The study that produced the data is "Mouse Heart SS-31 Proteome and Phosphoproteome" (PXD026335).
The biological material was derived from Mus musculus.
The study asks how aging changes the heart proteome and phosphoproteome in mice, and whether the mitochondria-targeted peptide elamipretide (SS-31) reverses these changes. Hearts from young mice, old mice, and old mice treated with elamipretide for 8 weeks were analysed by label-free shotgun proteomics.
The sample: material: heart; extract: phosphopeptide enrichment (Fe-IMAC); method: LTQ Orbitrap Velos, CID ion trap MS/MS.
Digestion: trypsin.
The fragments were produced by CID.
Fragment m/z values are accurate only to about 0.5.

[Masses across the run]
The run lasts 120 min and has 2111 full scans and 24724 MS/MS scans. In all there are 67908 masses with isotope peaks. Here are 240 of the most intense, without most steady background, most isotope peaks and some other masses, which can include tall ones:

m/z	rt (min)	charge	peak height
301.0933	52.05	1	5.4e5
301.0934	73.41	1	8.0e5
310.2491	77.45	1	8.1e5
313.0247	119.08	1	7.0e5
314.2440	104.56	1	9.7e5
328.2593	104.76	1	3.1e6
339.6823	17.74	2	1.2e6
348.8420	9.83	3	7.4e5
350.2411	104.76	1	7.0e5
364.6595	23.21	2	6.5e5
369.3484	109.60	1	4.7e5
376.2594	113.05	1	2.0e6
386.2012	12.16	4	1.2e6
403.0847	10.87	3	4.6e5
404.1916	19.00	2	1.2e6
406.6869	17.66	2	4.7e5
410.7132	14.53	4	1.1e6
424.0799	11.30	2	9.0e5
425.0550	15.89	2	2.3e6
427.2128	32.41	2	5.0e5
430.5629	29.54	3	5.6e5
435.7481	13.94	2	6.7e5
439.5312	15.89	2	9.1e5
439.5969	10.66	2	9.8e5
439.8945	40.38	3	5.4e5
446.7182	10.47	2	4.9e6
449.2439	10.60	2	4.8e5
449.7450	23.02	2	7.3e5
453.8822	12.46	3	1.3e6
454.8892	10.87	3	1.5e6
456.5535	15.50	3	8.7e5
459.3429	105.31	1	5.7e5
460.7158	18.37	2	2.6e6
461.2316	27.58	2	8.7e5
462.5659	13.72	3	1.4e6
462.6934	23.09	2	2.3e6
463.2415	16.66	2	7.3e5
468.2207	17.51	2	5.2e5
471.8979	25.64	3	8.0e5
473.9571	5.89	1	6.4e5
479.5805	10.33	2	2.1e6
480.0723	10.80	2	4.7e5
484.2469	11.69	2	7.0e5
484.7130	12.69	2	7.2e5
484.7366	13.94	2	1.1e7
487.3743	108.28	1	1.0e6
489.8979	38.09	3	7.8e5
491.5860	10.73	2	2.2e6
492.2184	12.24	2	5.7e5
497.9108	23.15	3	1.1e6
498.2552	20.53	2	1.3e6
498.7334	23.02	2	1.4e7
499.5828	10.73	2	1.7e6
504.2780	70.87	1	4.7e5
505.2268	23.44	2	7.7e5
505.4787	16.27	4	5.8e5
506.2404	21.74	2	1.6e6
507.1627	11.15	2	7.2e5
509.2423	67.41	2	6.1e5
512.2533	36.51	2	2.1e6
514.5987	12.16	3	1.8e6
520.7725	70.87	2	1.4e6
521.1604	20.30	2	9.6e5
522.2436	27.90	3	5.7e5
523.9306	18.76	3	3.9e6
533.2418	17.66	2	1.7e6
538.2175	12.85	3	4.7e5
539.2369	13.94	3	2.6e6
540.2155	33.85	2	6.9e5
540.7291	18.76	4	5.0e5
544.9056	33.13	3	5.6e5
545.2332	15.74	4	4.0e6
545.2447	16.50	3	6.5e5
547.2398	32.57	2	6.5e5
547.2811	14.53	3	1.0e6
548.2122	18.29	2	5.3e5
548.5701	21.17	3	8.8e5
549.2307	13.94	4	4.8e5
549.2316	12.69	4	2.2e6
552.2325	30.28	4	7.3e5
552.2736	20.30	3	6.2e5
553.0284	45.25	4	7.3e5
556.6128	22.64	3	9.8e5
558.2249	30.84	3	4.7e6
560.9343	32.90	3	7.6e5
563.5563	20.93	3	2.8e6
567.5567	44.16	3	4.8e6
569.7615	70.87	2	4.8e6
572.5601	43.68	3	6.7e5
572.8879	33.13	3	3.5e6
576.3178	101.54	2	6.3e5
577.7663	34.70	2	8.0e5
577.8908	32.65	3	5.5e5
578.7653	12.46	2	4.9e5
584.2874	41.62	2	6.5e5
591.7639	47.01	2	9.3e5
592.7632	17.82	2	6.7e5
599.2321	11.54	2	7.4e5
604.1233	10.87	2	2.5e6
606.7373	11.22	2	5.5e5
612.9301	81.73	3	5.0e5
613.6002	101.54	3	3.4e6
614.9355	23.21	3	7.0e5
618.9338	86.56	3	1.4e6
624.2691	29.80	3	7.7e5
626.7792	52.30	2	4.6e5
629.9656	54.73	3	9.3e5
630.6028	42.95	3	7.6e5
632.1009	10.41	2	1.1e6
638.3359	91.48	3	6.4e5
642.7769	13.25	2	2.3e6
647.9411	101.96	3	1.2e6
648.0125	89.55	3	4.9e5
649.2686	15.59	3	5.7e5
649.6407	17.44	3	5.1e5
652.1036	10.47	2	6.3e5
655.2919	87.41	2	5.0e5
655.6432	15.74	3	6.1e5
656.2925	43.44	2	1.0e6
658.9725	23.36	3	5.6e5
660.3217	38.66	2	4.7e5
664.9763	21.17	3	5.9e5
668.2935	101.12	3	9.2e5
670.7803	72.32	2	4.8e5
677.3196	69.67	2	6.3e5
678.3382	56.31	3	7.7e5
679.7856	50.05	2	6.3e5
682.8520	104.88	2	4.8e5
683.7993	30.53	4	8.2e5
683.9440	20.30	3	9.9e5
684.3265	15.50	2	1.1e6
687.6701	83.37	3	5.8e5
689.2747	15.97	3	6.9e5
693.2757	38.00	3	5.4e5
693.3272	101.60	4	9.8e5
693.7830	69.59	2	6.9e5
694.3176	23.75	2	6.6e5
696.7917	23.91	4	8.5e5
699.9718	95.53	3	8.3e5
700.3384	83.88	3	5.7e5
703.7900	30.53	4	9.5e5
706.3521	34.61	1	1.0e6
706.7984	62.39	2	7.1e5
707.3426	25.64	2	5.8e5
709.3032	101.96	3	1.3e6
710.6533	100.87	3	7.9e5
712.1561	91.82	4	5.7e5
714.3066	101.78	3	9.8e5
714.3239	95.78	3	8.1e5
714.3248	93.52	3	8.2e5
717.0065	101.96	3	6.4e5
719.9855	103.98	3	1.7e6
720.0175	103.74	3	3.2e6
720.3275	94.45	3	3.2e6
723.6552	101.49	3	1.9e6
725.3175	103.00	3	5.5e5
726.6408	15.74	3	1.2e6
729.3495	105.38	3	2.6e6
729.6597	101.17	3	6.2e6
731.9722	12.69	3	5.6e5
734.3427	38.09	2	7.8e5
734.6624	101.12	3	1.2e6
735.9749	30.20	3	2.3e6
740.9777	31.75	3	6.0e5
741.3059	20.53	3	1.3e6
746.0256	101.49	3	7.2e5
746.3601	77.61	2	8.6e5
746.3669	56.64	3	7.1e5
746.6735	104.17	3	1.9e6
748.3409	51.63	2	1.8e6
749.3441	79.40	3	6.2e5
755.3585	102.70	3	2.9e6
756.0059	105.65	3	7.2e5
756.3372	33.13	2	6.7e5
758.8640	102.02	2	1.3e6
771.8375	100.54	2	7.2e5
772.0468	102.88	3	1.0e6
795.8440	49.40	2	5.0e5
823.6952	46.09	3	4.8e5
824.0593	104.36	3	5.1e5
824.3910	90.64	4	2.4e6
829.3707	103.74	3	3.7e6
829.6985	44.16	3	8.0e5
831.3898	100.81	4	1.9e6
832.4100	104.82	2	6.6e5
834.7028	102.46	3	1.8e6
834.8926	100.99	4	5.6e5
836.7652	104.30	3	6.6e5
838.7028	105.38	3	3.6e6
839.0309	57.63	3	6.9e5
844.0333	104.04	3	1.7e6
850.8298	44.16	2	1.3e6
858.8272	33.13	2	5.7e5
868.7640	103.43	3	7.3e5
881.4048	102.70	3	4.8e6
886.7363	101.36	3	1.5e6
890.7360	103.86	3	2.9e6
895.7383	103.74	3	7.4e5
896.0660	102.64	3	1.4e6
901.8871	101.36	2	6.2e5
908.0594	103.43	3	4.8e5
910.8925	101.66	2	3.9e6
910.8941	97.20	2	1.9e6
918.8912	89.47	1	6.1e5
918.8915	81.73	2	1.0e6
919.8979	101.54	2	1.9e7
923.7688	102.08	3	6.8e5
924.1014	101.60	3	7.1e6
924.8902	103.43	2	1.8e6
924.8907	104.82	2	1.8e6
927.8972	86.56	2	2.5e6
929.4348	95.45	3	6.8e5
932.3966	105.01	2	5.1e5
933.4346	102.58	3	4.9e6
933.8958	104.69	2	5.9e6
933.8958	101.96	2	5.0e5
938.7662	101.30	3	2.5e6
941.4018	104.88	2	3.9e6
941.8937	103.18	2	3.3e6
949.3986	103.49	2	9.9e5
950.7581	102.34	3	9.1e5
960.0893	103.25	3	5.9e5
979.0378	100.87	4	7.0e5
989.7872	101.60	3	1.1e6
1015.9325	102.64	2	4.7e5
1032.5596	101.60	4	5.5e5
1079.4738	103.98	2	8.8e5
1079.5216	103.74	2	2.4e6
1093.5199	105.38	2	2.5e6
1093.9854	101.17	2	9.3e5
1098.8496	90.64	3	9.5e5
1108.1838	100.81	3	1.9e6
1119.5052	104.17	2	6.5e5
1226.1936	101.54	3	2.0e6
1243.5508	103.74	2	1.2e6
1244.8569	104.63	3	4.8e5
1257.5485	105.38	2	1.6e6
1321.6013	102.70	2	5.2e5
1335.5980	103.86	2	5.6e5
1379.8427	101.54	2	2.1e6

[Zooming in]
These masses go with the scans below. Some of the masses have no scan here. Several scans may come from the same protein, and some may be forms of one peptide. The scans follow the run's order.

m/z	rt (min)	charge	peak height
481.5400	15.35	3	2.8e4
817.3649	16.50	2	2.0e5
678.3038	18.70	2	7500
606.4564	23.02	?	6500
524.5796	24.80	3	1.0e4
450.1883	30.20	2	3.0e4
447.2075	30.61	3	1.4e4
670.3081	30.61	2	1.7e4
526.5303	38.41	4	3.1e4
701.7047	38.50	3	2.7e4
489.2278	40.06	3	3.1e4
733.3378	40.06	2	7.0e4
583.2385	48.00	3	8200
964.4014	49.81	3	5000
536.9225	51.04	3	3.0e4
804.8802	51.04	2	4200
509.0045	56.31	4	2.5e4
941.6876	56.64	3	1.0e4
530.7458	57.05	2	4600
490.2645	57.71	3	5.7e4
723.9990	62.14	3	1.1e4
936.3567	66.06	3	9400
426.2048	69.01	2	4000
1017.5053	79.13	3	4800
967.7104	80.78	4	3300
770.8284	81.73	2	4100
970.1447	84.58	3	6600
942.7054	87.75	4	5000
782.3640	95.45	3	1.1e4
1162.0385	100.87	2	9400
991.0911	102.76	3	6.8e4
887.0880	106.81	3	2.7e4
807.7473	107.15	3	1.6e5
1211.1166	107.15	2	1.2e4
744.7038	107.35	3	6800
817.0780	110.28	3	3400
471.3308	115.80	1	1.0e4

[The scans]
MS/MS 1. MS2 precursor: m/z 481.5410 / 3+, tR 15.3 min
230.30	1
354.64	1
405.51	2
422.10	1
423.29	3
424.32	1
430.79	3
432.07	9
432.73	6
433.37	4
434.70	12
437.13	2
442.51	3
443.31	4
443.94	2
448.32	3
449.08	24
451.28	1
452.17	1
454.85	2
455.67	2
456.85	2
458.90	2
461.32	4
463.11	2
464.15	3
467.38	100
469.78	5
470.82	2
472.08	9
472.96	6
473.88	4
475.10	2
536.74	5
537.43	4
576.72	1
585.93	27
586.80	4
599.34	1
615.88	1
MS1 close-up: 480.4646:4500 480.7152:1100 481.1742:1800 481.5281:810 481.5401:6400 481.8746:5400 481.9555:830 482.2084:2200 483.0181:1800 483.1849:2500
Matched peaks: 585.93: b(10)-H3PO4^2 | 449.08: precursor-H3PO4^3
Candidates:
#1 YYTVT(ph)KGDMER (prob. 40%)
#2 YYT(ph)VTKGDMER (prob. 25%)
#3 YY(ph)TVTKGDMER (prob. 10%)
#4 something unlisted (prob. 25%)
Too few site-determining ions to place the modification firmly.
Protein: Zinc finger protein 407 (Zfp407, G3UVV3), if the peptide is right

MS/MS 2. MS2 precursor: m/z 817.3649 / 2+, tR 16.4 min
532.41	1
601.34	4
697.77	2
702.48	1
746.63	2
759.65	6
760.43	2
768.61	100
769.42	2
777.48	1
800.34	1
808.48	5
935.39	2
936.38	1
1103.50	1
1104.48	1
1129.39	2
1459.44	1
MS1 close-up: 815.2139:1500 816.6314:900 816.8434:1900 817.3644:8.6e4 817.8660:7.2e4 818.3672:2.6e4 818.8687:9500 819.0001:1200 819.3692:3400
Matched peaks: 768.61: precursor-H3PO4^2 | 808.48: precursor-H2O^2 | 601.34: y(5)-H3PO4 | 697.77: y(12)-H3PO4^2 | 935.39: b(9) | 1103.50: b(11)-H3PO4 | 936.38: b(9) isotope | 1104.48: b(11)-H3PO4 isotope
Candidates:
#1 AAAQYSSQKS(ph)VEER (prob. 70%)
#2 AAAQYSS(ph)QKSVEER (prob. 10%)
#3 AAAQYS(ph)SQKSVEER (prob. 10%)
Too few site-determining ions to place the modification firmly.
Protein: Plakophilin-2 (Pkp2, Q9CQ73)

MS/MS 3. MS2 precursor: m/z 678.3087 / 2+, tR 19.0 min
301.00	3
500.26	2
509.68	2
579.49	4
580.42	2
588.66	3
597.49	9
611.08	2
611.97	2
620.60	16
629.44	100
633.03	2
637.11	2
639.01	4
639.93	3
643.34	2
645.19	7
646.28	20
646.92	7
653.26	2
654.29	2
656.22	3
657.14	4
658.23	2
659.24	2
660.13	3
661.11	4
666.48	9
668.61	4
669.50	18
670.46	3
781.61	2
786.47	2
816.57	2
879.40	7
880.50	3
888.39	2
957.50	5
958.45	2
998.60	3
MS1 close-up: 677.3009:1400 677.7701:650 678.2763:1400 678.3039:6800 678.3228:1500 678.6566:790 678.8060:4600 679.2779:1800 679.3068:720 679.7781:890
Matched peaks: 629.44: precursor-H3PO4^2 | 669.50: precursor-H2O^2 | 597.49: y(6)-H3PO4 | 879.40: y(8) | 957.50: b(9)-H3PO4 | 661.11: b(6) | 301.00: y(3) | 880.50: y(8) isotope | 958.45: b(9)-H3PO4 isotope | 888.39: b(8)
Candidates:
#1 M(ox)ELSPSRAS(ph)PGK (prob. 85%)
#2 something unlisted (prob. 15%)
Protein: Palmdelphin (Palmd, Q9JHU2)

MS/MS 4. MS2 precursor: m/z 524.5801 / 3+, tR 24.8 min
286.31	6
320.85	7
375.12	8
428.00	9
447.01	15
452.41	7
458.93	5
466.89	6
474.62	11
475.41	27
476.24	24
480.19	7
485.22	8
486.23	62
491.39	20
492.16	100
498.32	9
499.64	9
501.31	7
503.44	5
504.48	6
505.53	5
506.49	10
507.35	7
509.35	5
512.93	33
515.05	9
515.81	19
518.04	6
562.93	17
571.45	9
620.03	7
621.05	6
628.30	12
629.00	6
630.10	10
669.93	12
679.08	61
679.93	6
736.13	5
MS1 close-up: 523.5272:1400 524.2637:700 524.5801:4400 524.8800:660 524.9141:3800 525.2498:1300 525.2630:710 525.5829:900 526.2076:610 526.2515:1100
Matched peaks: 492.16: precursor-H3PO4^3 | 679.08: y(12)^2 | 562.93: y(10)^2 | 669.93: y(12)-H2O^2 | 628.30: y(11)^2 | 474.62: y(4) | 630.10: y(12)-H3PO4^2 | 571.45: y(5) | 375.12: y(3) | 320.85: y(6)-H3PO4^2 | 452.41: b(9)-H3PO4^2 | 736.13: y(13)^2
Candidates:
#1 TNTMNGSKS(ph)PVISR (prob. 80%)
#2 TNTMNGS(ph)KSPVISR (prob. 15%)
Too few site-determining ions to place the modification firmly.
Protein: Protein enabled homolog (Enah, Q03173)

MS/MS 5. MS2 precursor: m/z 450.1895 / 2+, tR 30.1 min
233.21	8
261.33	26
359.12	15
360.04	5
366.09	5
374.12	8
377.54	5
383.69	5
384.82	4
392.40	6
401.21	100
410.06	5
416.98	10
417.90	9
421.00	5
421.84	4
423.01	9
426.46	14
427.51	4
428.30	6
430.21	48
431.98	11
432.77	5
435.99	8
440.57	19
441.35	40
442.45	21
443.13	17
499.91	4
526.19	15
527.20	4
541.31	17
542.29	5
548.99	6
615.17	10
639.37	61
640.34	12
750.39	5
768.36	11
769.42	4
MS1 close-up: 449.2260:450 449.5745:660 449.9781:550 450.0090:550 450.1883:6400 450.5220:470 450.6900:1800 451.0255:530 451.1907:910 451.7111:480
Matched peaks: 401.21: precursor-H3PO4^2 | 639.37: y(5) | 441.35: precursor-H2O^2 | 261.33: b(2) | 541.31: y(5)-H3PO4 or b(4) | 443.13: b(4)-H3PO4 | 359.12: y(3) | 526.19: y(4) | 640.34: y(5) isotope | 768.36: y(6) | 374.12: b(3) | 233.21: a(2) | 428.30: y(4)-H3PO4 | 360.04: y(3) isotope | 750.39: y(6)-H2O | 769.42: y(6) isotope | 527.20: y(4) isotope
Candidates:
#1 MELS(ph)PSR (prob. 50%)
#2 MELSPS(ph)R (prob. 40%)
Too few site-determining ions to place the modification firmly.
Protein: Palmdelphin (Palmd, Q9JHU2)

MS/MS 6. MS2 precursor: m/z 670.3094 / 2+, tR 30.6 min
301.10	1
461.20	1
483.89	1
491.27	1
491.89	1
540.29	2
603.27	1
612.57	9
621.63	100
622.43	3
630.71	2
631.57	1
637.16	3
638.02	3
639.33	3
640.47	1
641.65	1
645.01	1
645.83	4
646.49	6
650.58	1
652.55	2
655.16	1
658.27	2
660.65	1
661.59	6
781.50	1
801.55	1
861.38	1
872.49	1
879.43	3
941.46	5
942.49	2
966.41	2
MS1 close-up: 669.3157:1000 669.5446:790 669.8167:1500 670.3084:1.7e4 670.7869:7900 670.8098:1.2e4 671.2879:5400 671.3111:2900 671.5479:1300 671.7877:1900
Matched peaks: 621.63: precursor-H3PO4^2 | 941.46: b(9)-H3PO4 | 879.43: y(8) | 942.49: b(9)-H3PO4 isotope | 781.50: y(8)-H3PO4
Candidates:
#1 MELSPSRAS(ph)PGK (prob. 98%)
Protein: Palmdelphin (Palmd, Q9JHU2)

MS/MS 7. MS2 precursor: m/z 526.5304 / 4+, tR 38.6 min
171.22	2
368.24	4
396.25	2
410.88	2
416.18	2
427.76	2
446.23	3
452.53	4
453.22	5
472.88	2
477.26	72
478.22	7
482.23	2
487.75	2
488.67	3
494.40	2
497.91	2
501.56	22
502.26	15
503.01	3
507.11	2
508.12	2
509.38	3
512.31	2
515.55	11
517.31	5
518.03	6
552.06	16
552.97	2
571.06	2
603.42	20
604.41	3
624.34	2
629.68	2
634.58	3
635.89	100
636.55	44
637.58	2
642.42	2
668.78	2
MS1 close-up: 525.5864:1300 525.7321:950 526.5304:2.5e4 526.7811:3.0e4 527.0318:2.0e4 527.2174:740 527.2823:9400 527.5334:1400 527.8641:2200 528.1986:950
Matched peaks: 635.89: y(18)^3 | 501.56: b(9)^2 | 603.42: y(17)^3 or y(18)-H3PO4^3 | 552.06: y(11)^2 | 502.26: precursor-H3PO4^4 | 452.53: b(9)-H3PO4^2 | 642.42: y(12)^2 | 416.18: y(4)
Candidates:
#1 TPPPTTPKT(ph)PPPVAPKPGSR (prob. 45%)
#2 TPPPTT(ph)PKTPPPVAPKPGSR (prob. 20%)
#3 T(ph)PPPTTPKTPPPVAPKPGSR (prob. 15%)
#4 TPPPTTPKTPPPVAPKPGS(ph)R (prob. 10%)
Too few site-determining ions to place the modification firmly.
Protein: Synaptopodin 2-like protein (Synpo2l, Q8BWB1)

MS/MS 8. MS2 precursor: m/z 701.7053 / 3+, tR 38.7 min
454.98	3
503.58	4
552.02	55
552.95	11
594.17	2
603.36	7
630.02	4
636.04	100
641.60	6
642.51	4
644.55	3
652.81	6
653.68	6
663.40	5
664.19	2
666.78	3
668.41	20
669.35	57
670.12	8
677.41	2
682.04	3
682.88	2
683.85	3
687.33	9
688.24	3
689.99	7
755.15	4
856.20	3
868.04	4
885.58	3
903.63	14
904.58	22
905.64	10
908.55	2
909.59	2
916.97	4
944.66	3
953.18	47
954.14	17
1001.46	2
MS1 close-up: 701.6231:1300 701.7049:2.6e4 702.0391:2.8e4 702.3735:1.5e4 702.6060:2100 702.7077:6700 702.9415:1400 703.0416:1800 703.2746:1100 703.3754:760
Matched peaks: 636.04: y(18)^3 | 669.35: precursor-H3PO4^3 | 552.02: y(11)^2 | 953.18: y(18)^2 | 904.58: y(17)^2 | 668.41: y(19)^3 | 903.63: b(9)-H3PO4 | 687.33: b(13)-H2O^2 | 908.55: y(9)
Candidates:
#1 TPPPTT(ph)PKTPPPVAPKPGSR (prob. 50%)
#2 TPPPTTPKT(ph)PPPVAPKPGSR (prob. 20%)
#3 TPPPT(ph)TPKTPPPVAPKPGSR (prob. 15%)
Too few site-determining ions to place the modification firmly.
Protein: Synaptopodin 2-like protein (Synpo2l, Q8BWB1)

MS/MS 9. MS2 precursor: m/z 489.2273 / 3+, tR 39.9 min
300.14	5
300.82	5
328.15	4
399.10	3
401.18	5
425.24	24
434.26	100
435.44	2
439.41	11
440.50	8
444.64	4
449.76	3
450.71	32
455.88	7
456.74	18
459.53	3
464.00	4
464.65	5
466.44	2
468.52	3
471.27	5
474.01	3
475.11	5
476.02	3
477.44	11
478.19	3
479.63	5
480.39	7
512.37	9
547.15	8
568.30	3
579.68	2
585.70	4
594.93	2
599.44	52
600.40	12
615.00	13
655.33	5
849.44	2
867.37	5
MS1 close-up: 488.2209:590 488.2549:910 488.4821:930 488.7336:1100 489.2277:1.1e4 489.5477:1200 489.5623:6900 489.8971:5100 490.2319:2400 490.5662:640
Matched peaks: 434.26: y(7)^2 | 599.44: b(5) | 425.24: y(7)-H2O^2 | 456.74: precursor-H3PO4^3 | 600.40: b(5) isotope | 512.37: b(4) | 867.37: y(7) | 401.18: y(3) | 328.15: y(5)^2 | 568.30: y(4) | 449.76: b(8)^2
Candidates:
#1 RLEISPDSS(ph)PER (prob. 95%)
Protein: Plakophilin-2 (Pkp2, Q9CQ73)

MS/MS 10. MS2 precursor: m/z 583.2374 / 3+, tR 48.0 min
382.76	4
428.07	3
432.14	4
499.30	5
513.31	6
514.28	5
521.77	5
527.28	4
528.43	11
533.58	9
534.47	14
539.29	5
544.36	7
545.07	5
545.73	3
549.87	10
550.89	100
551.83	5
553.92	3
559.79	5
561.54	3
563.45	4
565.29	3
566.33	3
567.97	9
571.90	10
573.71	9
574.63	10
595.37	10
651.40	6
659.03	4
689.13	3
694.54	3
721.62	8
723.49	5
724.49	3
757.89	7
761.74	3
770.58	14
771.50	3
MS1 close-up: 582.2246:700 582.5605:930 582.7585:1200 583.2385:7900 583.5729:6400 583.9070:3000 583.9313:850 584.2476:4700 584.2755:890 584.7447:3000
Matched peaks: 550.89: precursor-H3PO4^3 | 770.58: y(11)^2 | 528.43: b(9)-H3PO4^2 | 595.37: y(4) | 721.62: y(11)-H3PO4^2 | 723.49: y(5) | 382.76: b(7)-H3PO4^2 | 566.33: b(5) | 724.49: y(5) isotope
Candidates:
#1 AHYGHS(ph)EYQYAWR (prob. 85%)
#2 AHYGHSEY(ph)QYAWR (prob. 5%)
Too few site-determining ions to place the modification firmly.
Protein: Plakophilin-2 (Pkp2, Q9CQ73)

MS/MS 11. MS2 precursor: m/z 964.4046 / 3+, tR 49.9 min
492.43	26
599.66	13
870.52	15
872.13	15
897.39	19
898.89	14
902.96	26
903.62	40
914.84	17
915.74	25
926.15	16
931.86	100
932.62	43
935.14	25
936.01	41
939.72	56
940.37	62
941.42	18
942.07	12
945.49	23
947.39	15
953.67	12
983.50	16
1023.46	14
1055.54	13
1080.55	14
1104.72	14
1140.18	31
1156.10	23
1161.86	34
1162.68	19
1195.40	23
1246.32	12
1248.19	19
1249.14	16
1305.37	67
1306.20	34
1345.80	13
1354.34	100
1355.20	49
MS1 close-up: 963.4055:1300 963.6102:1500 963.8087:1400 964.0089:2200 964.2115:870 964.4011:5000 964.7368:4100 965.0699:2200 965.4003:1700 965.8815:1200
Matched peaks: 931.86: precursor-H3PO4^3 | 1354.34: y(24)^2 | 1305.37: y(23)^2 or y(24)-H3PO4^2 | 1140.18: y(20)^2 | 492.43: y(9)^2 | 1248.19: y(22)^2 | 983.50: y(9) or b(18)^2 | 1080.55: y(10)-H2O | 1104.72: y(19)^2 | 599.66: y(11)^2 | 1055.54: y(19)-H3PO4^2 | 1246.32: b(23)^2
Candidates:
#1 SPPDSEAYYGETDS(ph)DVDGPATQEKPR (prob. 55%)
#2 SPPDSEAYYGET(ph)DSDVDGPATQEKPR (prob. 25%)
#3 SPPDSEAY(ph)YGETDSDVDGPATQEKPR (prob. 5%)
#4 something unlisted (prob. 15%)
Too few site-determining ions to place the modification firmly.
Protein: Synaptopodin 2-like protein (Synpo2l, Q8BWB1), if the peptide is right

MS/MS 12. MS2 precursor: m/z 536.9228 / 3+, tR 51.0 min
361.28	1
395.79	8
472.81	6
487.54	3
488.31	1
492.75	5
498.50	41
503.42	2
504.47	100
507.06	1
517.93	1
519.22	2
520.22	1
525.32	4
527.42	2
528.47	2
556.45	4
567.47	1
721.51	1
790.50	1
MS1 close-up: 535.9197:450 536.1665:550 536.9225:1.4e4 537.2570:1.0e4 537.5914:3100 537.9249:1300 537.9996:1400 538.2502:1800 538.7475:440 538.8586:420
Matched peaks: 504.47: precursor-H3PO4^3 | 498.50: b(4) | 395.79: y(6)^2 | 472.81: y(8)^2 | 556.45: y(9)^2
Candidates:
#1 ERVIS(ph)PGPNFQER (prob. 90%)
Protein: Palmdelphin (Palmd, Q9JHU2)

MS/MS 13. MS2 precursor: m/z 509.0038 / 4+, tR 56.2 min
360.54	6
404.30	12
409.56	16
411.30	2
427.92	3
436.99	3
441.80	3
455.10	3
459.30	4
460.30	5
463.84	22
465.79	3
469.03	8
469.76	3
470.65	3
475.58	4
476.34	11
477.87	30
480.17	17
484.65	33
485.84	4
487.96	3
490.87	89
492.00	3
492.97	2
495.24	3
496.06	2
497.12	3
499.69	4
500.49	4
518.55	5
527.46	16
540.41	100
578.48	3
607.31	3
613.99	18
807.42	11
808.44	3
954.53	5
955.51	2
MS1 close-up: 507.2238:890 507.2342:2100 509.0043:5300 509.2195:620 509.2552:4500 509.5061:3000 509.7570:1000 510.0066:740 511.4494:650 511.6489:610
Matched peaks: 540.41: y(9)^2 | 490.87: y(8)^2 | 484.65: precursor-H3PO4^4 | 477.87: b(8)^2 | 613.99: y(10)^2 | 527.46: b(9)^2 | 409.56: y(10)^3 | 404.30: b(7)^2 | 807.42: b(7) | 469.03: b(8)-H2O^2 | 954.53: b(8) | 441.80: y(8)-H3PO4^2 | 808.44: b(7) isotope | 578.48: b(5) | 955.51: b(8) isotope
Candidates:
#1 LHVVENDFVGRQS(ph)PVTR (prob. 80%)
#2 LHVVENDFVGRQSPVT(ph)R (prob. 10%)
Too few site-determining ions to place the modification firmly.
Protein: Plakophilin-2 (Pkp2, Q9CQ73)

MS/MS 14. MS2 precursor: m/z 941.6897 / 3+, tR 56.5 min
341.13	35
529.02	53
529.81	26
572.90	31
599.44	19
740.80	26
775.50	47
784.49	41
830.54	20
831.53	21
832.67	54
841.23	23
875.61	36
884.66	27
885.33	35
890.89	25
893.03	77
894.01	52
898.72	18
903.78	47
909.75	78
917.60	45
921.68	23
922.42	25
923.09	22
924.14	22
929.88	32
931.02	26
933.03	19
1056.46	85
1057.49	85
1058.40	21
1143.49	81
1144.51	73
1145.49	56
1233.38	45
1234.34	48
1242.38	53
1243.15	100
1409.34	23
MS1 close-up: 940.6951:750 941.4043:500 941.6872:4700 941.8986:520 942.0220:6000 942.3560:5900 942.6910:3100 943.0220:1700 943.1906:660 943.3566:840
Matched peaks: 1056.46: y(8) | 1143.49: y(9) | 1144.51: y(9) isotope | 529.02: y(8)^2 | 1242.38: y(21)^2 | 775.50: b(15)-H2O^2 | 784.49: b(15)^2 | 875.61: b(17)-H2O^2 | 341.13: b(4) | 884.66: b(17)^2 | 740.80: b(14)^2 | 841.23: b(16)^2 | 830.54: y(6) | 599.44: y(4) | 933.03: b(18)^2
Candidates:
#1 GGPEPPAS(ph)SEM(ox)DDNSLSPEAC(cam)YEC(cam)K (prob. 60%)
#2 GGPEPPASS(ph)EM(ox)DDNSLSPEAC(cam)YEC(cam)K (prob. 30%)
#3 something unlisted (prob. 10%)
Too few site-determining ions to place the modification firmly.
Protein: Fibrillin-1 (Fbn1, Q61554)

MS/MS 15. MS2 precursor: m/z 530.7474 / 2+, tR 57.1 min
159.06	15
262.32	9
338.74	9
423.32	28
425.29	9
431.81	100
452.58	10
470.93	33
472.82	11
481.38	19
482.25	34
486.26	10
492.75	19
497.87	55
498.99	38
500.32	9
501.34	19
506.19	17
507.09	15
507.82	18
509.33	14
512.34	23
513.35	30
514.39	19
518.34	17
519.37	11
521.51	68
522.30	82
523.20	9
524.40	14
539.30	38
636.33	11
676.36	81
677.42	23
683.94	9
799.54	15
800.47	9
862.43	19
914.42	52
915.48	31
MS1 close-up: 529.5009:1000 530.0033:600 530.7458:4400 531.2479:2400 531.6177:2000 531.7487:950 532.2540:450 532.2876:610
Matched peaks: 431.81: y(6)^2 | 676.36: y(5) | 521.51: precursor-H2O^2 | 914.42: b(7) | 539.30: y(4) | 915.48: b(7) isotope | 677.42: y(5) isotope | 862.43: y(6) | 159.06: immonium W | 799.54: b(6) | 636.33: b(5) | 800.47: b(6) isotope | 338.74: y(5)^2 | 425.29: y(3) | 262.32: y(2)
Candidates:
#1 (fo)-GIWHNYDK (prob. 80%)
#2 something unlisted (prob. 20%)
Protein: Creatine kinase S-type, mitochondrial (Ckmt2, Q6P8J7), if the peptide is right

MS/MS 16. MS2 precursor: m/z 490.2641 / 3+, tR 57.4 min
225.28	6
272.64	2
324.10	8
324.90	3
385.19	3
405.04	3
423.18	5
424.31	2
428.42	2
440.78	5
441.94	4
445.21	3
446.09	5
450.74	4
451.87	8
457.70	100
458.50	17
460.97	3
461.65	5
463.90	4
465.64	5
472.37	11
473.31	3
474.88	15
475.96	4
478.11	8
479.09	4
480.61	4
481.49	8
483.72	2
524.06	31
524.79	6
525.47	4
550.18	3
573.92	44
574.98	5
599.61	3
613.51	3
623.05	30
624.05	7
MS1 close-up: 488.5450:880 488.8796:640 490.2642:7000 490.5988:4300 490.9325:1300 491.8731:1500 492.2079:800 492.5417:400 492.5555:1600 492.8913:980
Matched peaks: 457.70: precursor-H3PO4^3 | 524.06: y(9)^2 | 623.05: y(11)^2 | 474.88: y(9)-H3PO4^2 | 324.10: b(3) | 423.18: b(4) | 385.19: y(3)
Candidates:
#1 SHVVPGGRLT(ph)LPR (prob. 95%)
Protein: Plakophilin-2 (Pkp2, Q9CQ73)

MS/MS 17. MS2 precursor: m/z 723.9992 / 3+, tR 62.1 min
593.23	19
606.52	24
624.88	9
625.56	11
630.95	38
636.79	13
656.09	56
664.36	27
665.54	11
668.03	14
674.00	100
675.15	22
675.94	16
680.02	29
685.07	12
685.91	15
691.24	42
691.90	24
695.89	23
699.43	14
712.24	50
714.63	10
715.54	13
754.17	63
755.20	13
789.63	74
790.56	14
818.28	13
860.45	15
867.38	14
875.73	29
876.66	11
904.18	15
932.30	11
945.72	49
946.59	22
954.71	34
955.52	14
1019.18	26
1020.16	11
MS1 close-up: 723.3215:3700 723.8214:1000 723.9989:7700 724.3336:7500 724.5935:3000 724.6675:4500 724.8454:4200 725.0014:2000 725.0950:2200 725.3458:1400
Matched peaks: 789.63: b(15)^2 | 754.17: b(14)^2 | 656.09: b(12)^2 | 945.72: b(19)-H2O^2 | 691.24: precursor-H3PO4^3 | 954.71: b(19)^2 | 875.73: b(17)^2 | 664.36: y(7) | 1019.18: b(20)^2 | 606.52: b(11)^2 | 593.23: y(6) | 860.45: y(9) | 904.18: b(18)^2 | 818.28: b(16)^2 | 665.54: y(7) isotope
Candidates:
#1 LGS(ph)PARHSPLDVPVAGDGTED (prob. 50%)
#2 LGSPARHS(ph)PLDVPVAGDGTED (prob. 30%)
#3 something unlisted (prob. 20%)
Too few site-determining ions to place the modification firmly.
Protein: Palmdelphin (Palmd, Q9JHU2)

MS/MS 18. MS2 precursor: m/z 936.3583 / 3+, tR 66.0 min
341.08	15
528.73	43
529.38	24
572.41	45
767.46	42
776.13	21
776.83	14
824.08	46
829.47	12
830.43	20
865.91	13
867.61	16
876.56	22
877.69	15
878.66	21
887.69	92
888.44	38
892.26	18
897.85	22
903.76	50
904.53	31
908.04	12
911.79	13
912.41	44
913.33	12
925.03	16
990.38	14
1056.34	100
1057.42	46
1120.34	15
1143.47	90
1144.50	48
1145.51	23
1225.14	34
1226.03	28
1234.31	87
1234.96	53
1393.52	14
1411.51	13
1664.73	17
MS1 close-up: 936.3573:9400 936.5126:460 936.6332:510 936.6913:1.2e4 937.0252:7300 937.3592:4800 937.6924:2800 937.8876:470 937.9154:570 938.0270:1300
Matched peaks: 1056.34: y(8) | 1143.47: y(9) | 1234.31: y(21)^2 | 903.76: precursor-H3PO4^3 | 1144.50: y(9) isotope | 1057.42: y(8) isotope | 824.08: b(16)-H2O^2 | 572.41: y(9)^2 | 528.73: y(8)^2 | 767.46: b(15)-H2O^2 | 1225.14: y(21)-H2O^2 | 876.56: b(17)^2 | 776.13: b(15)^2 | 830.43: y(6) | 1664.73: b(16) | 867.61: b(17)-H2O^2 | 925.03: b(18)^2 | 341.08: b(4) | 1120.34: b(11)
Candidates:
#1 GGPEPPASS(ph)EMDDNSLSPEAC(cam)YEC(cam)K (prob. 45%)
#2 GGPEPPAS(ph)SEMDDNSLSPEAC(cam)YEC(cam)K (prob. 35%)
#3 GGPEPPASSEMDDNS(ph)LSPEAC(cam)YEC(cam)K (prob. 5%)
Too few site-determining ions to place the modification firmly.
Protein: Fibrillin-1 (Fbn1, Q61554)

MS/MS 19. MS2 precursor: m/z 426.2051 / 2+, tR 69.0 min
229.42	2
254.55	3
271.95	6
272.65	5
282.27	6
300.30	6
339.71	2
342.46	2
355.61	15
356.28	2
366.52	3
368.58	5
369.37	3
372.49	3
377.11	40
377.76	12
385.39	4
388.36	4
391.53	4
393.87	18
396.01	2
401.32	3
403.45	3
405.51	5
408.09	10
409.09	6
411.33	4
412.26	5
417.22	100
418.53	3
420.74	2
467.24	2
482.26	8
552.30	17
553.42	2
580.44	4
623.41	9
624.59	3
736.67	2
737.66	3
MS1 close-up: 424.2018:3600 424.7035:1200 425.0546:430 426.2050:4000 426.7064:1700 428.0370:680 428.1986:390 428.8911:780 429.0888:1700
Matched peaks: 417.22: precursor-H2O^2 | 377.11: precursor-H3PO4^2 | 552.30: y(4) | 623.41: y(5) | 482.26: b(5)-H3PO4 | 282.27: b(3)-H2O | 300.30: b(3) | 580.44: b(5) | 385.39: y(3) | 624.59: y(5) isotope | 467.24: b(4) | 553.42: y(4) isotope
Candidates:
#1 DLAS(ph)LPR (prob. 98%)
Protein: Uncharacterized protein (Gm19929, Q3UVT6)

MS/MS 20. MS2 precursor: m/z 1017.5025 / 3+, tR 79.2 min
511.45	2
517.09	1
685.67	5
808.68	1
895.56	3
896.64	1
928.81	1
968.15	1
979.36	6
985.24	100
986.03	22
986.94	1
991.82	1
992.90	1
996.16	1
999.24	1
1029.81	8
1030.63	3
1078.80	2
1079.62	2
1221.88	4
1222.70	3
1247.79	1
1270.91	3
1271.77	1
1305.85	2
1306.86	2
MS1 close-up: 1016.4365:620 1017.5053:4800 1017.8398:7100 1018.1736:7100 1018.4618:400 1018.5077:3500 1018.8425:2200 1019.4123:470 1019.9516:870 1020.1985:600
Matched peaks: 985.24: precursor-H3PO4^3 | 1029.81: b(20)-H3PO4^2 | 685.67: b(14)^2 | 1221.88: b(24)-H3PO4^2 | 895.56: y(9) | 1078.80: b(20)^2 | 511.45: y(5) | 1305.85: b(26)-H3PO4^2 | 896.64: y(9) isotope
Candidates:
#1 RGPARPSLPGAPPDEVYLS(ph)DSPAEPAPVK (prob. 60%)
#2 RGPARPSLPGAPPDEVYLSDS(ph)PAEPAPVK (prob. 20%)
#3 RGPARPS(ph)LPGAPPDEVYLSDSPAEPAPVK (prob. 5%)
#4 something unlisted (prob. 15%)
Too few site-determining ions to place the modification firmly.
Protein: Synaptopodin 2-like protein (Synpo2l, Q8BWB1)

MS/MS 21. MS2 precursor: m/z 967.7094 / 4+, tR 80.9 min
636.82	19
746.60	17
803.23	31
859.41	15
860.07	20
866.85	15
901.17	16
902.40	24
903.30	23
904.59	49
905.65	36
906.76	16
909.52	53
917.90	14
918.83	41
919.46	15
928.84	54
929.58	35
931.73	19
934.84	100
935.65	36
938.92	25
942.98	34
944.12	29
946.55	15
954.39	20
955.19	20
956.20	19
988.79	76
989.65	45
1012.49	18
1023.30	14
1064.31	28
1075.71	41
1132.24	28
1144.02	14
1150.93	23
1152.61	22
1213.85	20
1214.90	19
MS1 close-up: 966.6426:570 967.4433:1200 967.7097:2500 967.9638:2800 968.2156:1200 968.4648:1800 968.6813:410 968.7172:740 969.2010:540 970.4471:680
Matched peaks: 988.79: y(28)^3 | 904.59: b(10) | 1075.71: y(21)^2 | 905.65: b(10) isotope | 942.98: precursor-H3PO4^4 | 803.23: b(16)^2 | 1132.24: y(22)^2 | 1152.61: b(23)^2 | 1213.85: y(23)^2 or b(13) | 859.41: b(17)^2
Candidates:
#1 GPARPSLPGAPPDEVYLSDSPAEPAPVKTGS(ph)PSQGDSR isolated at M+1 (prob. 25%)
#2 GPARPSLPGAPPDEVYLSDS(ph)PAEPAPVKTGSPSQGDSR isolated at M+1 (prob. 20%)
#3 something unlisted (prob. 55%)
Too few site-determining ions to place the modification firmly.
Protein: Synaptopodin 2-like protein (Synpo2l, Q8BWB1), if the peptide is right

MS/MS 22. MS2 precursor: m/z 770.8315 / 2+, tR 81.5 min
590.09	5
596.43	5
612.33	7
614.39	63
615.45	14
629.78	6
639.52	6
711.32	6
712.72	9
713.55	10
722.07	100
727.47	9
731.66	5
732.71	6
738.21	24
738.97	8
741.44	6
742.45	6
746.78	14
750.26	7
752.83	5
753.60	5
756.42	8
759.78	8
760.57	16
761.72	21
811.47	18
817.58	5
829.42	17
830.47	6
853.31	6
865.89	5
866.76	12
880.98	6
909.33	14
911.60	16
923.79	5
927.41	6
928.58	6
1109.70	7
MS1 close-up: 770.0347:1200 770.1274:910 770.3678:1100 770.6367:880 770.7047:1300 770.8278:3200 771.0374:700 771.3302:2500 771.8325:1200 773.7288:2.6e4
Matched peaks: 722.07: precursor-H3PO4^2 | 614.39: y(5) | 761.72: precursor-H2O^2 | 829.42: b(8)-H3PO4 | 911.60: y(8) | 909.33: b(8)-H2O | 615.45: y(5) isotope | 727.47: y(6) | 612.33: b(5)-H2O | 1109.70: y(10) | 927.41: b(8) | 830.47: b(8)-H3PO4 isotope | 596.43: y(5)-H2O
Candidates:
#1 S(ph)PS(ph)PTPSLPPSWK (prob. 75%)
#2 S(ph)PSPT(ph)PSLPPSWK (prob. 5%)
#3 something unlisted (prob. 20%)
Too few site-determining ions to place the modification firmly.
Protein: Synaptopodin 2-like protein (Synpo2l, Q8BWB1)

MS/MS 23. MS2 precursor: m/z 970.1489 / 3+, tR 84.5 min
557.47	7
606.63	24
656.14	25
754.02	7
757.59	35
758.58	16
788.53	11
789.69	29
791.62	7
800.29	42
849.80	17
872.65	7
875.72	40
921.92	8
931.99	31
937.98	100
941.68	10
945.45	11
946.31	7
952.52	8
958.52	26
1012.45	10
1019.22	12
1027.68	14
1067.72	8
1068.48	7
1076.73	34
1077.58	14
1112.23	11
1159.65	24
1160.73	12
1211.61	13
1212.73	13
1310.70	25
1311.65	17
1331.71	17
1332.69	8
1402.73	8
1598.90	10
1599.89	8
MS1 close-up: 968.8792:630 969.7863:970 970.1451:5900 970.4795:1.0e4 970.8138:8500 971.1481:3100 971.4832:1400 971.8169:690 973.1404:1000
Matched peaks: 937.98: precursor-H3PO4^3 | 800.29: y(16)^2 | 875.72: b(17)^2 | 757.59: y(7) | 1076.73: b(21)^2 | 789.69: b(15)^2 | 1310.70: b(12) | 656.14: b(12)^2 | 1159.65: y(11) | 606.63: b(11)^2 | 1311.65: b(12) isotope | 849.80: y(17)^2 | 1331.71: y(13) | 758.58: y(7) isotope | 1027.68: b(21)-H3PO4^2 | 1211.61: b(11) | 1160.73: y(11) isotope | 1019.22: b(20)^2 | 945.45: b(19)-H2O^2 | 788.53: b(8)-H3PO4 | 1598.90: y(16) | 1012.45: y(20)^2 | 1402.73: y(14) | 1332.69: y(13) isotope | 1067.72: b(21)-H2O^2 | 1599.89: y(16) isotope | 557.47: b(11)-H3PO4^2 | 872.65: y(8) | 754.02: b(14)^2
Candidates:
#1 LGS(ph)PARHSPLDVPVAGDGTEDPSLTALR (prob. 60%)
#2 LGSPARHS(ph)PLDVPVAGDGTEDPSLTALR (prob. 30%)
Too few site-determining ions to place the modification firmly.
Protein: Palmdelphin (Palmd, Q9JHU2)

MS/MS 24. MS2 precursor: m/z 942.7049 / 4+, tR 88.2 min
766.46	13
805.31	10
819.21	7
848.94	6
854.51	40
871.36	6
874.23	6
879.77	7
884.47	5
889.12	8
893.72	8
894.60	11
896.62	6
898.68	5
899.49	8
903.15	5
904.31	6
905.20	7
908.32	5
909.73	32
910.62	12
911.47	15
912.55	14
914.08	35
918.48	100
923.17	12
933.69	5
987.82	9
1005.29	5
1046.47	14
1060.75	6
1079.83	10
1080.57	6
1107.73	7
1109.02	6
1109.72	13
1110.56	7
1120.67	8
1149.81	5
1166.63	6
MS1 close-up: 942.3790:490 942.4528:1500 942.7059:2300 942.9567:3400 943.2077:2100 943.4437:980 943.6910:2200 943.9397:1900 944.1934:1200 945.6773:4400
Matched peaks: -
Candidates: unassigned

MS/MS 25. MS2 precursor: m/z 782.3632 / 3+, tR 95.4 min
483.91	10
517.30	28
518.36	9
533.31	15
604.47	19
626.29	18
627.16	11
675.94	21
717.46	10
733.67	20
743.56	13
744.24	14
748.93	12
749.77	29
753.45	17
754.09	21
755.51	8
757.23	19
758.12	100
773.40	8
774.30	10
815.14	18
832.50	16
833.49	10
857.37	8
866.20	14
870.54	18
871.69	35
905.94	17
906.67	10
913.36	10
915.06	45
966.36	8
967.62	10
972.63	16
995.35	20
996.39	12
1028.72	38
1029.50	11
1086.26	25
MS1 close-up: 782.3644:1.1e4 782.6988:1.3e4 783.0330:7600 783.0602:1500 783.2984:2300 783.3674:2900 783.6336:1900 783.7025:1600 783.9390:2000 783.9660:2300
Matched peaks: 915.06: b(18)^2 | 1028.72: b(20)^2 | 871.69: b(17)^2 | 749.77: precursor-H3PO4^3 | 517.30: y(4) | 1086.26: b(21)^2 or y(21)-H2O^2 | 675.94: b(14)^2 | 995.35: y(8) | 604.47: y(5) | 626.29: b(13)^2 or b(7)-NH3 | 815.14: b(16)^2 | 832.50: y(7) | 533.31: b(11)^2 | 866.20: b(18)-H3PO4^2 | 996.39: y(8) isotope | 717.46: y(6) | 483.91: b(10)^2 | 833.49: y(7) isotope | 518.36: y(4) isotope | 966.36: b(10)
Candidates:
#1 RGTGGVDT(ph)AAVADVYDISNIDR (prob. 50%)
#2 RGT(ph)GGVDTAAVADVYDISNIDR (prob. 35%)
Too few site-determining ions to place the modification firmly.
Protein: Creatine kinase S-type, mitochondrial (Ckmt2, Q6P8J7)

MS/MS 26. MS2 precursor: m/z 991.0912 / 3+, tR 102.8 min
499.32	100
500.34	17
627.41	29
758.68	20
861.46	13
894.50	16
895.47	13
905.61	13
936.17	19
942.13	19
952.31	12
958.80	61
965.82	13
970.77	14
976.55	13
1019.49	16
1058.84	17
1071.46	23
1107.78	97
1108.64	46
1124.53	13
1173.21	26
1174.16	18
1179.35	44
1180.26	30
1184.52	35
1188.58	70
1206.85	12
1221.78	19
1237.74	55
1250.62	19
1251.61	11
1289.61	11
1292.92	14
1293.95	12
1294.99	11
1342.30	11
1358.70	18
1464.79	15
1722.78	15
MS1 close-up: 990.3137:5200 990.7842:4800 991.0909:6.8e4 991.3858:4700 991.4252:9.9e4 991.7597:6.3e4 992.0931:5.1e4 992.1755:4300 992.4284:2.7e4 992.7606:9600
Matched peaks: 499.32: y(5) | 1107.78: b(22)^2 | 958.80: precursor-H3PO4^3 | 1184.52: b(13) | 1173.21: y(21)^2 or b(23)^2 | 1071.46: b(12) | 942.13: y(17)-H2O^2 | 1221.78: y(22)^2 | 1250.62: y(11) | 1058.84: b(22)-H3PO4^2 | 500.34: y(5) isotope | 1019.49: y(9) | 894.50: y(16)^2 | 861.46: b(18)^2 | 905.61: y(8) | 1251.61: y(11) isotope | 1342.30: b(26)^2
Candidates:
#1 AGGAESGPEEDALS(ph)LGAEAC(cam)NFMQPLGGR (prob. 90%)
Protein: Synaptopodin 2-like protein (Synpo2l, Q8BWB1)

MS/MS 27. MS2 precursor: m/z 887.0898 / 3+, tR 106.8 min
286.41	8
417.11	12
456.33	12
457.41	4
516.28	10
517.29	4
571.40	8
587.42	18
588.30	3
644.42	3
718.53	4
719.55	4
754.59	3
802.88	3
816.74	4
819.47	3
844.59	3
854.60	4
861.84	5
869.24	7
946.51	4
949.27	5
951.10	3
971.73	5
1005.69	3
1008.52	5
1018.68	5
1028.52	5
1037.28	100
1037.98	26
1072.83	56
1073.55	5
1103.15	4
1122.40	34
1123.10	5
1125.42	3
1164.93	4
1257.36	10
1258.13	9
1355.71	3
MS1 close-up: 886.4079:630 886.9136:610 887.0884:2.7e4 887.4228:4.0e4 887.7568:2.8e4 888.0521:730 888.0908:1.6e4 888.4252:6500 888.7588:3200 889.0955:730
Matched peaks: 1037.28: y(18)^2 | 1072.83: y(19)^2 | 1122.40: y(20)^2 | 587.42: b(6) | 417.11: b(4) | 456.33: y(4) | 1257.36: b(23)^2 or y(23)-NH3^2 | 516.28: b(5) | 571.40: y(5) | 286.41: y(5)^2 | 1008.52: y(17)^2 | 517.29: b(5) isotope | 946.51: y(8) | 457.41: y(4) isotope | 718.53: y(6) | 588.30: b(6) isotope | 951.10: y(16)^2 | 644.42: b(7)
Candidates:
#1 (fo)-TVGMVAGDEESYEVFADLFDPVIK (prob. 40%)
#2 something unlisted (prob. 60%)
Protein: Creatine kinase S-type, mitochondrial (Ckmt2, Q6P8J7), if the peptide is right

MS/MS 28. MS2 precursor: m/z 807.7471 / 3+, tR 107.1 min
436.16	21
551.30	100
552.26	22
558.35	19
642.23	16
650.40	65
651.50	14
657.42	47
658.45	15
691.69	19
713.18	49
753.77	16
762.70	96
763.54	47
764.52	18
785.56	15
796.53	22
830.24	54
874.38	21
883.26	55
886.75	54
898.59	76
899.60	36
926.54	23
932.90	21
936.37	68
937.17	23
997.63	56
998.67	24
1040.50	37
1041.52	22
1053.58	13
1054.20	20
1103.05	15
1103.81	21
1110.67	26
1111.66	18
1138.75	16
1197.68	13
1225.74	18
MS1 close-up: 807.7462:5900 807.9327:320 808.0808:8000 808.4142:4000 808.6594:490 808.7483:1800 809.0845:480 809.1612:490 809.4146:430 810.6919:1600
Matched peaks: 551.30: y(4) | 762.70: y(13)^2 | 898.59: b(8) | 936.37: b(17)^2 | 650.40: y(5) | 997.63: b(9) | 883.26: y(15)^2 | 886.75: b(16)^2 | 830.24: b(15)^2 | 713.18: y(12)^2 | 657.42: b(6) | 1040.50: y(8) | 899.60: b(8) isotope | 1110.67: b(10) | 998.67: b(9) isotope | 926.54: y(7) | 552.26: y(4) isotope | 1041.52: y(8) isotope | 932.90: y(16)^2 | 436.16: y(3) | 558.35: b(5) | 691.69: b(13)^2 | 1111.66: b(10) isotope | 1225.74: b(11) | 642.23: b(12)^2 | 658.45: b(6) isotope | 785.56: b(7) | 1103.05: y(19)^2 | 651.50: y(5) isotope | 1053.58: y(18)^2
Candidates:
#1 SEVELVQIVIDGVNYLVDC(cam)EK (prob. 99%)
Protein: Creatine kinase S-type, mitochondrial (Ckmt2, Q6P8J7)

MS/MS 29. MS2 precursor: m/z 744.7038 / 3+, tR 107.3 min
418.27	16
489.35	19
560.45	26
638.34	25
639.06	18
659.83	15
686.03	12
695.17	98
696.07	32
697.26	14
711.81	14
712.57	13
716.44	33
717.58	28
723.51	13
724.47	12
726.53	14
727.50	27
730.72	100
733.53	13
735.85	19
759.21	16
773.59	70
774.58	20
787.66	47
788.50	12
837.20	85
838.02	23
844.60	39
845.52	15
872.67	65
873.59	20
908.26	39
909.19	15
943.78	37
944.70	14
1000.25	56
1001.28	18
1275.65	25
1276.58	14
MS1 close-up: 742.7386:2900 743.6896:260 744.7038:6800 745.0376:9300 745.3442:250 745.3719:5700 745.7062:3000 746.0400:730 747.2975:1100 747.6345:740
Matched peaks: 730.72: b(13)^2 | 695.17: b(12)^2 | 837.20: b(16)^2 | 773.59: y(9) | 872.67: b(17)^2 | 1000.25: b(20)^2 | 787.66: b(15)^2 | 844.60: y(10) | 908.26: b(18)^2 | 943.78: b(19)^2 | 716.44: y(8) or b(7)-H3PO4 | 560.45: y(6) | 638.34: b(11)^2 | 1275.65: b(11) | 774.58: y(9) isotope | 489.35: y(5) | 759.21: b(14)^2 | 418.27: y(4) | 845.52: y(10) isotope | 1276.58: b(11) isotope | 686.03: b(12)-H2O^2
Candidates:
#1 (ac)-TDAAVS(ph)FAKDFLAGGVAAAISK (prob. 50%)
#2 (ac)-T(ph)DAAVSFAKDFLAGGVAAAISK (prob. 30%)
#3 TDAAVS(ph)FAK(ac)DFLAGGVAAAISK (prob. 10%)
Too few site-determining ions to place the modification firmly.
Protein: ADP/ATP translocase 2 (Slc25a5, P51881)

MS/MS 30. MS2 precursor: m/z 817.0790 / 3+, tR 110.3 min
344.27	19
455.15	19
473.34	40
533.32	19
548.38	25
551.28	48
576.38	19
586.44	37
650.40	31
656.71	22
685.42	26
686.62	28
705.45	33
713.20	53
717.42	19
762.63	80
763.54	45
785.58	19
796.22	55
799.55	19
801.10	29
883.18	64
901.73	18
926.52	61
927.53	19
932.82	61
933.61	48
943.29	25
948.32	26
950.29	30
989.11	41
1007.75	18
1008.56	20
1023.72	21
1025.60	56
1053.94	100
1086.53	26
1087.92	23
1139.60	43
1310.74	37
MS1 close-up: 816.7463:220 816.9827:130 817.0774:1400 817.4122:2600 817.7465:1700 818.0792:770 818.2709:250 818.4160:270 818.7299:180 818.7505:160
Against scan 28, this peptide measures about 28.00 Da heavier. Recurring here: that scan's y(4), y(5), y(12)^2, y(15)^2, y(16)^2 and y(18)^2. Shifted by that mass, divided by the ion's charge: that scan's b(5) to 586.44, b(6) to 685.42, b(9) to 1025.60, b(13)^2 to 705.45, b(17)^2 to 950.29.
Matched peaks: 1053.94: y(18)^2 | 762.63: y(13)^2 or b(14)^2 | 883.18: y(15)^2 | 932.82: y(16)^2 | 926.52: y(7) or b(8) | 1025.60: b(9) | 713.20: y(12)^2 | 551.28: y(4) | 1139.60: y(9) | 989.11: y(17)^2 | 473.34: b(4) | 586.44: b(5) | 1310.74: b(12) | 705.45: b(13)^2 | 650.40: y(5) | 950.29: b(17)^2 | 685.42: b(6) | 1087.92: b(19)^2 | 656.71: y(11)^2 | 1008.56: b(9)-NH3 | 533.32: y(4)-H2O | 344.27: b(3) | 1007.75: b(18)^2
Candidates:
#1 (fo)-SEVELVQIVIDGVNYLVDC(cam)EK (prob. 85%)
#2 something unlisted (prob. 15%)
Protein: Creatine kinase S-type, mitochondrial (Ckmt2, Q6P8J7)

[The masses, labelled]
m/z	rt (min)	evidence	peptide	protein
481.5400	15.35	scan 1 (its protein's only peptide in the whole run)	YYTVT(ph)KGDMER (only a guess)	Zfp407, if the peptide is right (rests on one peptide)
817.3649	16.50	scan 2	AAAQYSSQKS(ph)VEER (site uncertain)	Pkp2
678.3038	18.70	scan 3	M(ox)ELSPSRAS(ph)PGK	Palmd
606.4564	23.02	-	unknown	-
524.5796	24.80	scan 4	TNTMNGSKS(ph)PVISR (site uncertain)	Enah
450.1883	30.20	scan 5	MELS(ph)PSR (site uncertain)	Palmd
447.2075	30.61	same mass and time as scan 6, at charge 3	MELSPSRAS(ph)PGK	Palmd
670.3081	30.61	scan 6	MELSPSRAS(ph)PGK	Palmd
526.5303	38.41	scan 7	TPPPTTPKT(ph)PPPVAPKPGSR (site uncertain)	Synpo2l
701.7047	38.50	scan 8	TPPPTT(ph)PKTPPPVAPKPGSR (site uncertain)	Synpo2l
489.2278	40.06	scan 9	RLEISPDSS(ph)PER	Pkp2
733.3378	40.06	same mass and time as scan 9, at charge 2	RLEISPDSS(ph)PER	Pkp2
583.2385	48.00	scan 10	AHYGHS(ph)EYQYAWR (site uncertain)	Pkp2
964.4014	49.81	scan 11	SPPDSEAYYGETDS(ph)DVDGPATQEKPR (uncertain)	Synpo2l, if the peptide is right
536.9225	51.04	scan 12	ERVIS(ph)PGPNFQER	Palmd
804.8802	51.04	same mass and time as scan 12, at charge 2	ERVIS(ph)PGPNFQER	Palmd
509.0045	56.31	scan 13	LHVVENDFVGRQS(ph)PVTR (site uncertain)	Pkp2
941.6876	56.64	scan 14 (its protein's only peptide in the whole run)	GGPEPPAS(ph)SEM(ox)DDNSLSPEAC(cam)YEC(cam)K (site uncertain)	Fbn1 (rests on one peptide)
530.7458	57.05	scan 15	(fo)-GIWHNYDK (uncertain)	Ckmt2, if the peptide is right
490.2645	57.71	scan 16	SHVVPGGRLT(ph)LPR	Pkp2
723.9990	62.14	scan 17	LGS(ph)PARHSPLDVPVAGDGTED (site uncertain)	Palmd
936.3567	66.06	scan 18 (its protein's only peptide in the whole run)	GGPEPPASS(ph)EMDDNSLSPEAC(cam)YEC(cam)K (site uncertain)	Fbn1 (rests on one peptide)
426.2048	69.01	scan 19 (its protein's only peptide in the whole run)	DLAS(ph)LPR	Uncharacterized protein (Q3UVT6) (rests on one peptide)
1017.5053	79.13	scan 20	RGPARPSLPGAPPDEVYLS(ph)DSPAEPAPVK (site uncertain)	Synpo2l
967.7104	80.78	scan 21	GPARPSLPGAPPDEVYLSDSPAEPAPVKTGS(ph)PSQGDSR isolated at M+1 (only a guess)	Synpo2l, if the peptide is right
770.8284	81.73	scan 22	S(ph)PS(ph)PTPSLPPSWK (site uncertain)	Synpo2l
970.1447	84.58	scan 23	LGS(ph)PARHSPLDVPVAGDGTEDPSLTALR (site uncertain)	Palmd
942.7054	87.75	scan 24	unknown	-
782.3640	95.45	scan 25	RGTGGVDT(ph)AAVADVYDISNIDR (site uncertain)	Ckmt2
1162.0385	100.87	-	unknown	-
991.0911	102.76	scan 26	AGGAESGPEEDALS(ph)LGAEAC(cam)NFMQPLGGR	Synpo2l
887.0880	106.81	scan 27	(fo)-TVGMVAGDEESYEVFADLFDPVIK (only a guess)	Ckmt2, if the peptide is right
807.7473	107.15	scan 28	SEVELVQIVIDGVNYLVDC(cam)EK	Ckmt2
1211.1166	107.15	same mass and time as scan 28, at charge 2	SEVELVQIVIDGVNYLVDC(cam)EK	Ckmt2
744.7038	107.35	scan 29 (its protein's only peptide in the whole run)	(ac)-TDAAVS(ph)FAKDFLAGGVAAAISK (site uncertain)	Slc25a5 (rests on one peptide)
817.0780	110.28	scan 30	(fo)-SEVELVQIVIDGVNYLVDC(cam)EK	Ckmt2
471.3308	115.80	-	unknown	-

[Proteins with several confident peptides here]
- Scans 2, 9, 10, 13 and 16: 5 peptides of Plakophilin-2 (Pkp2, Q9CQ73). These scans cover residues 90-106, 126-139 and 147-184 of its 795 residues.
- Scans 3, 5, 6, 12, 17 and 23: 5 peptides of Palmdelphin (Palmd, Q9JHU2). These scans cover residues 274-286, 367-378 and 513-540 of its 551 residues.
- Scans 7, 8, 20, 22 and 26: 4 peptides of Synaptopodin 2-like protein (Synpo2l, Q8BWB1). These scans cover residues 157-185, 662-690, 710-729 and 787-799 of its 975 residues. Scans 11 and 21 may belong here too.
- Scans 25, 28 and 30: 2 peptides of Creatine kinase S-type, mitochondrial (Ckmt2, Q6P8J7). These scans cover residues 354-375 and 379-399 of its 419 residues. Scans 15 and 27 may belong here too.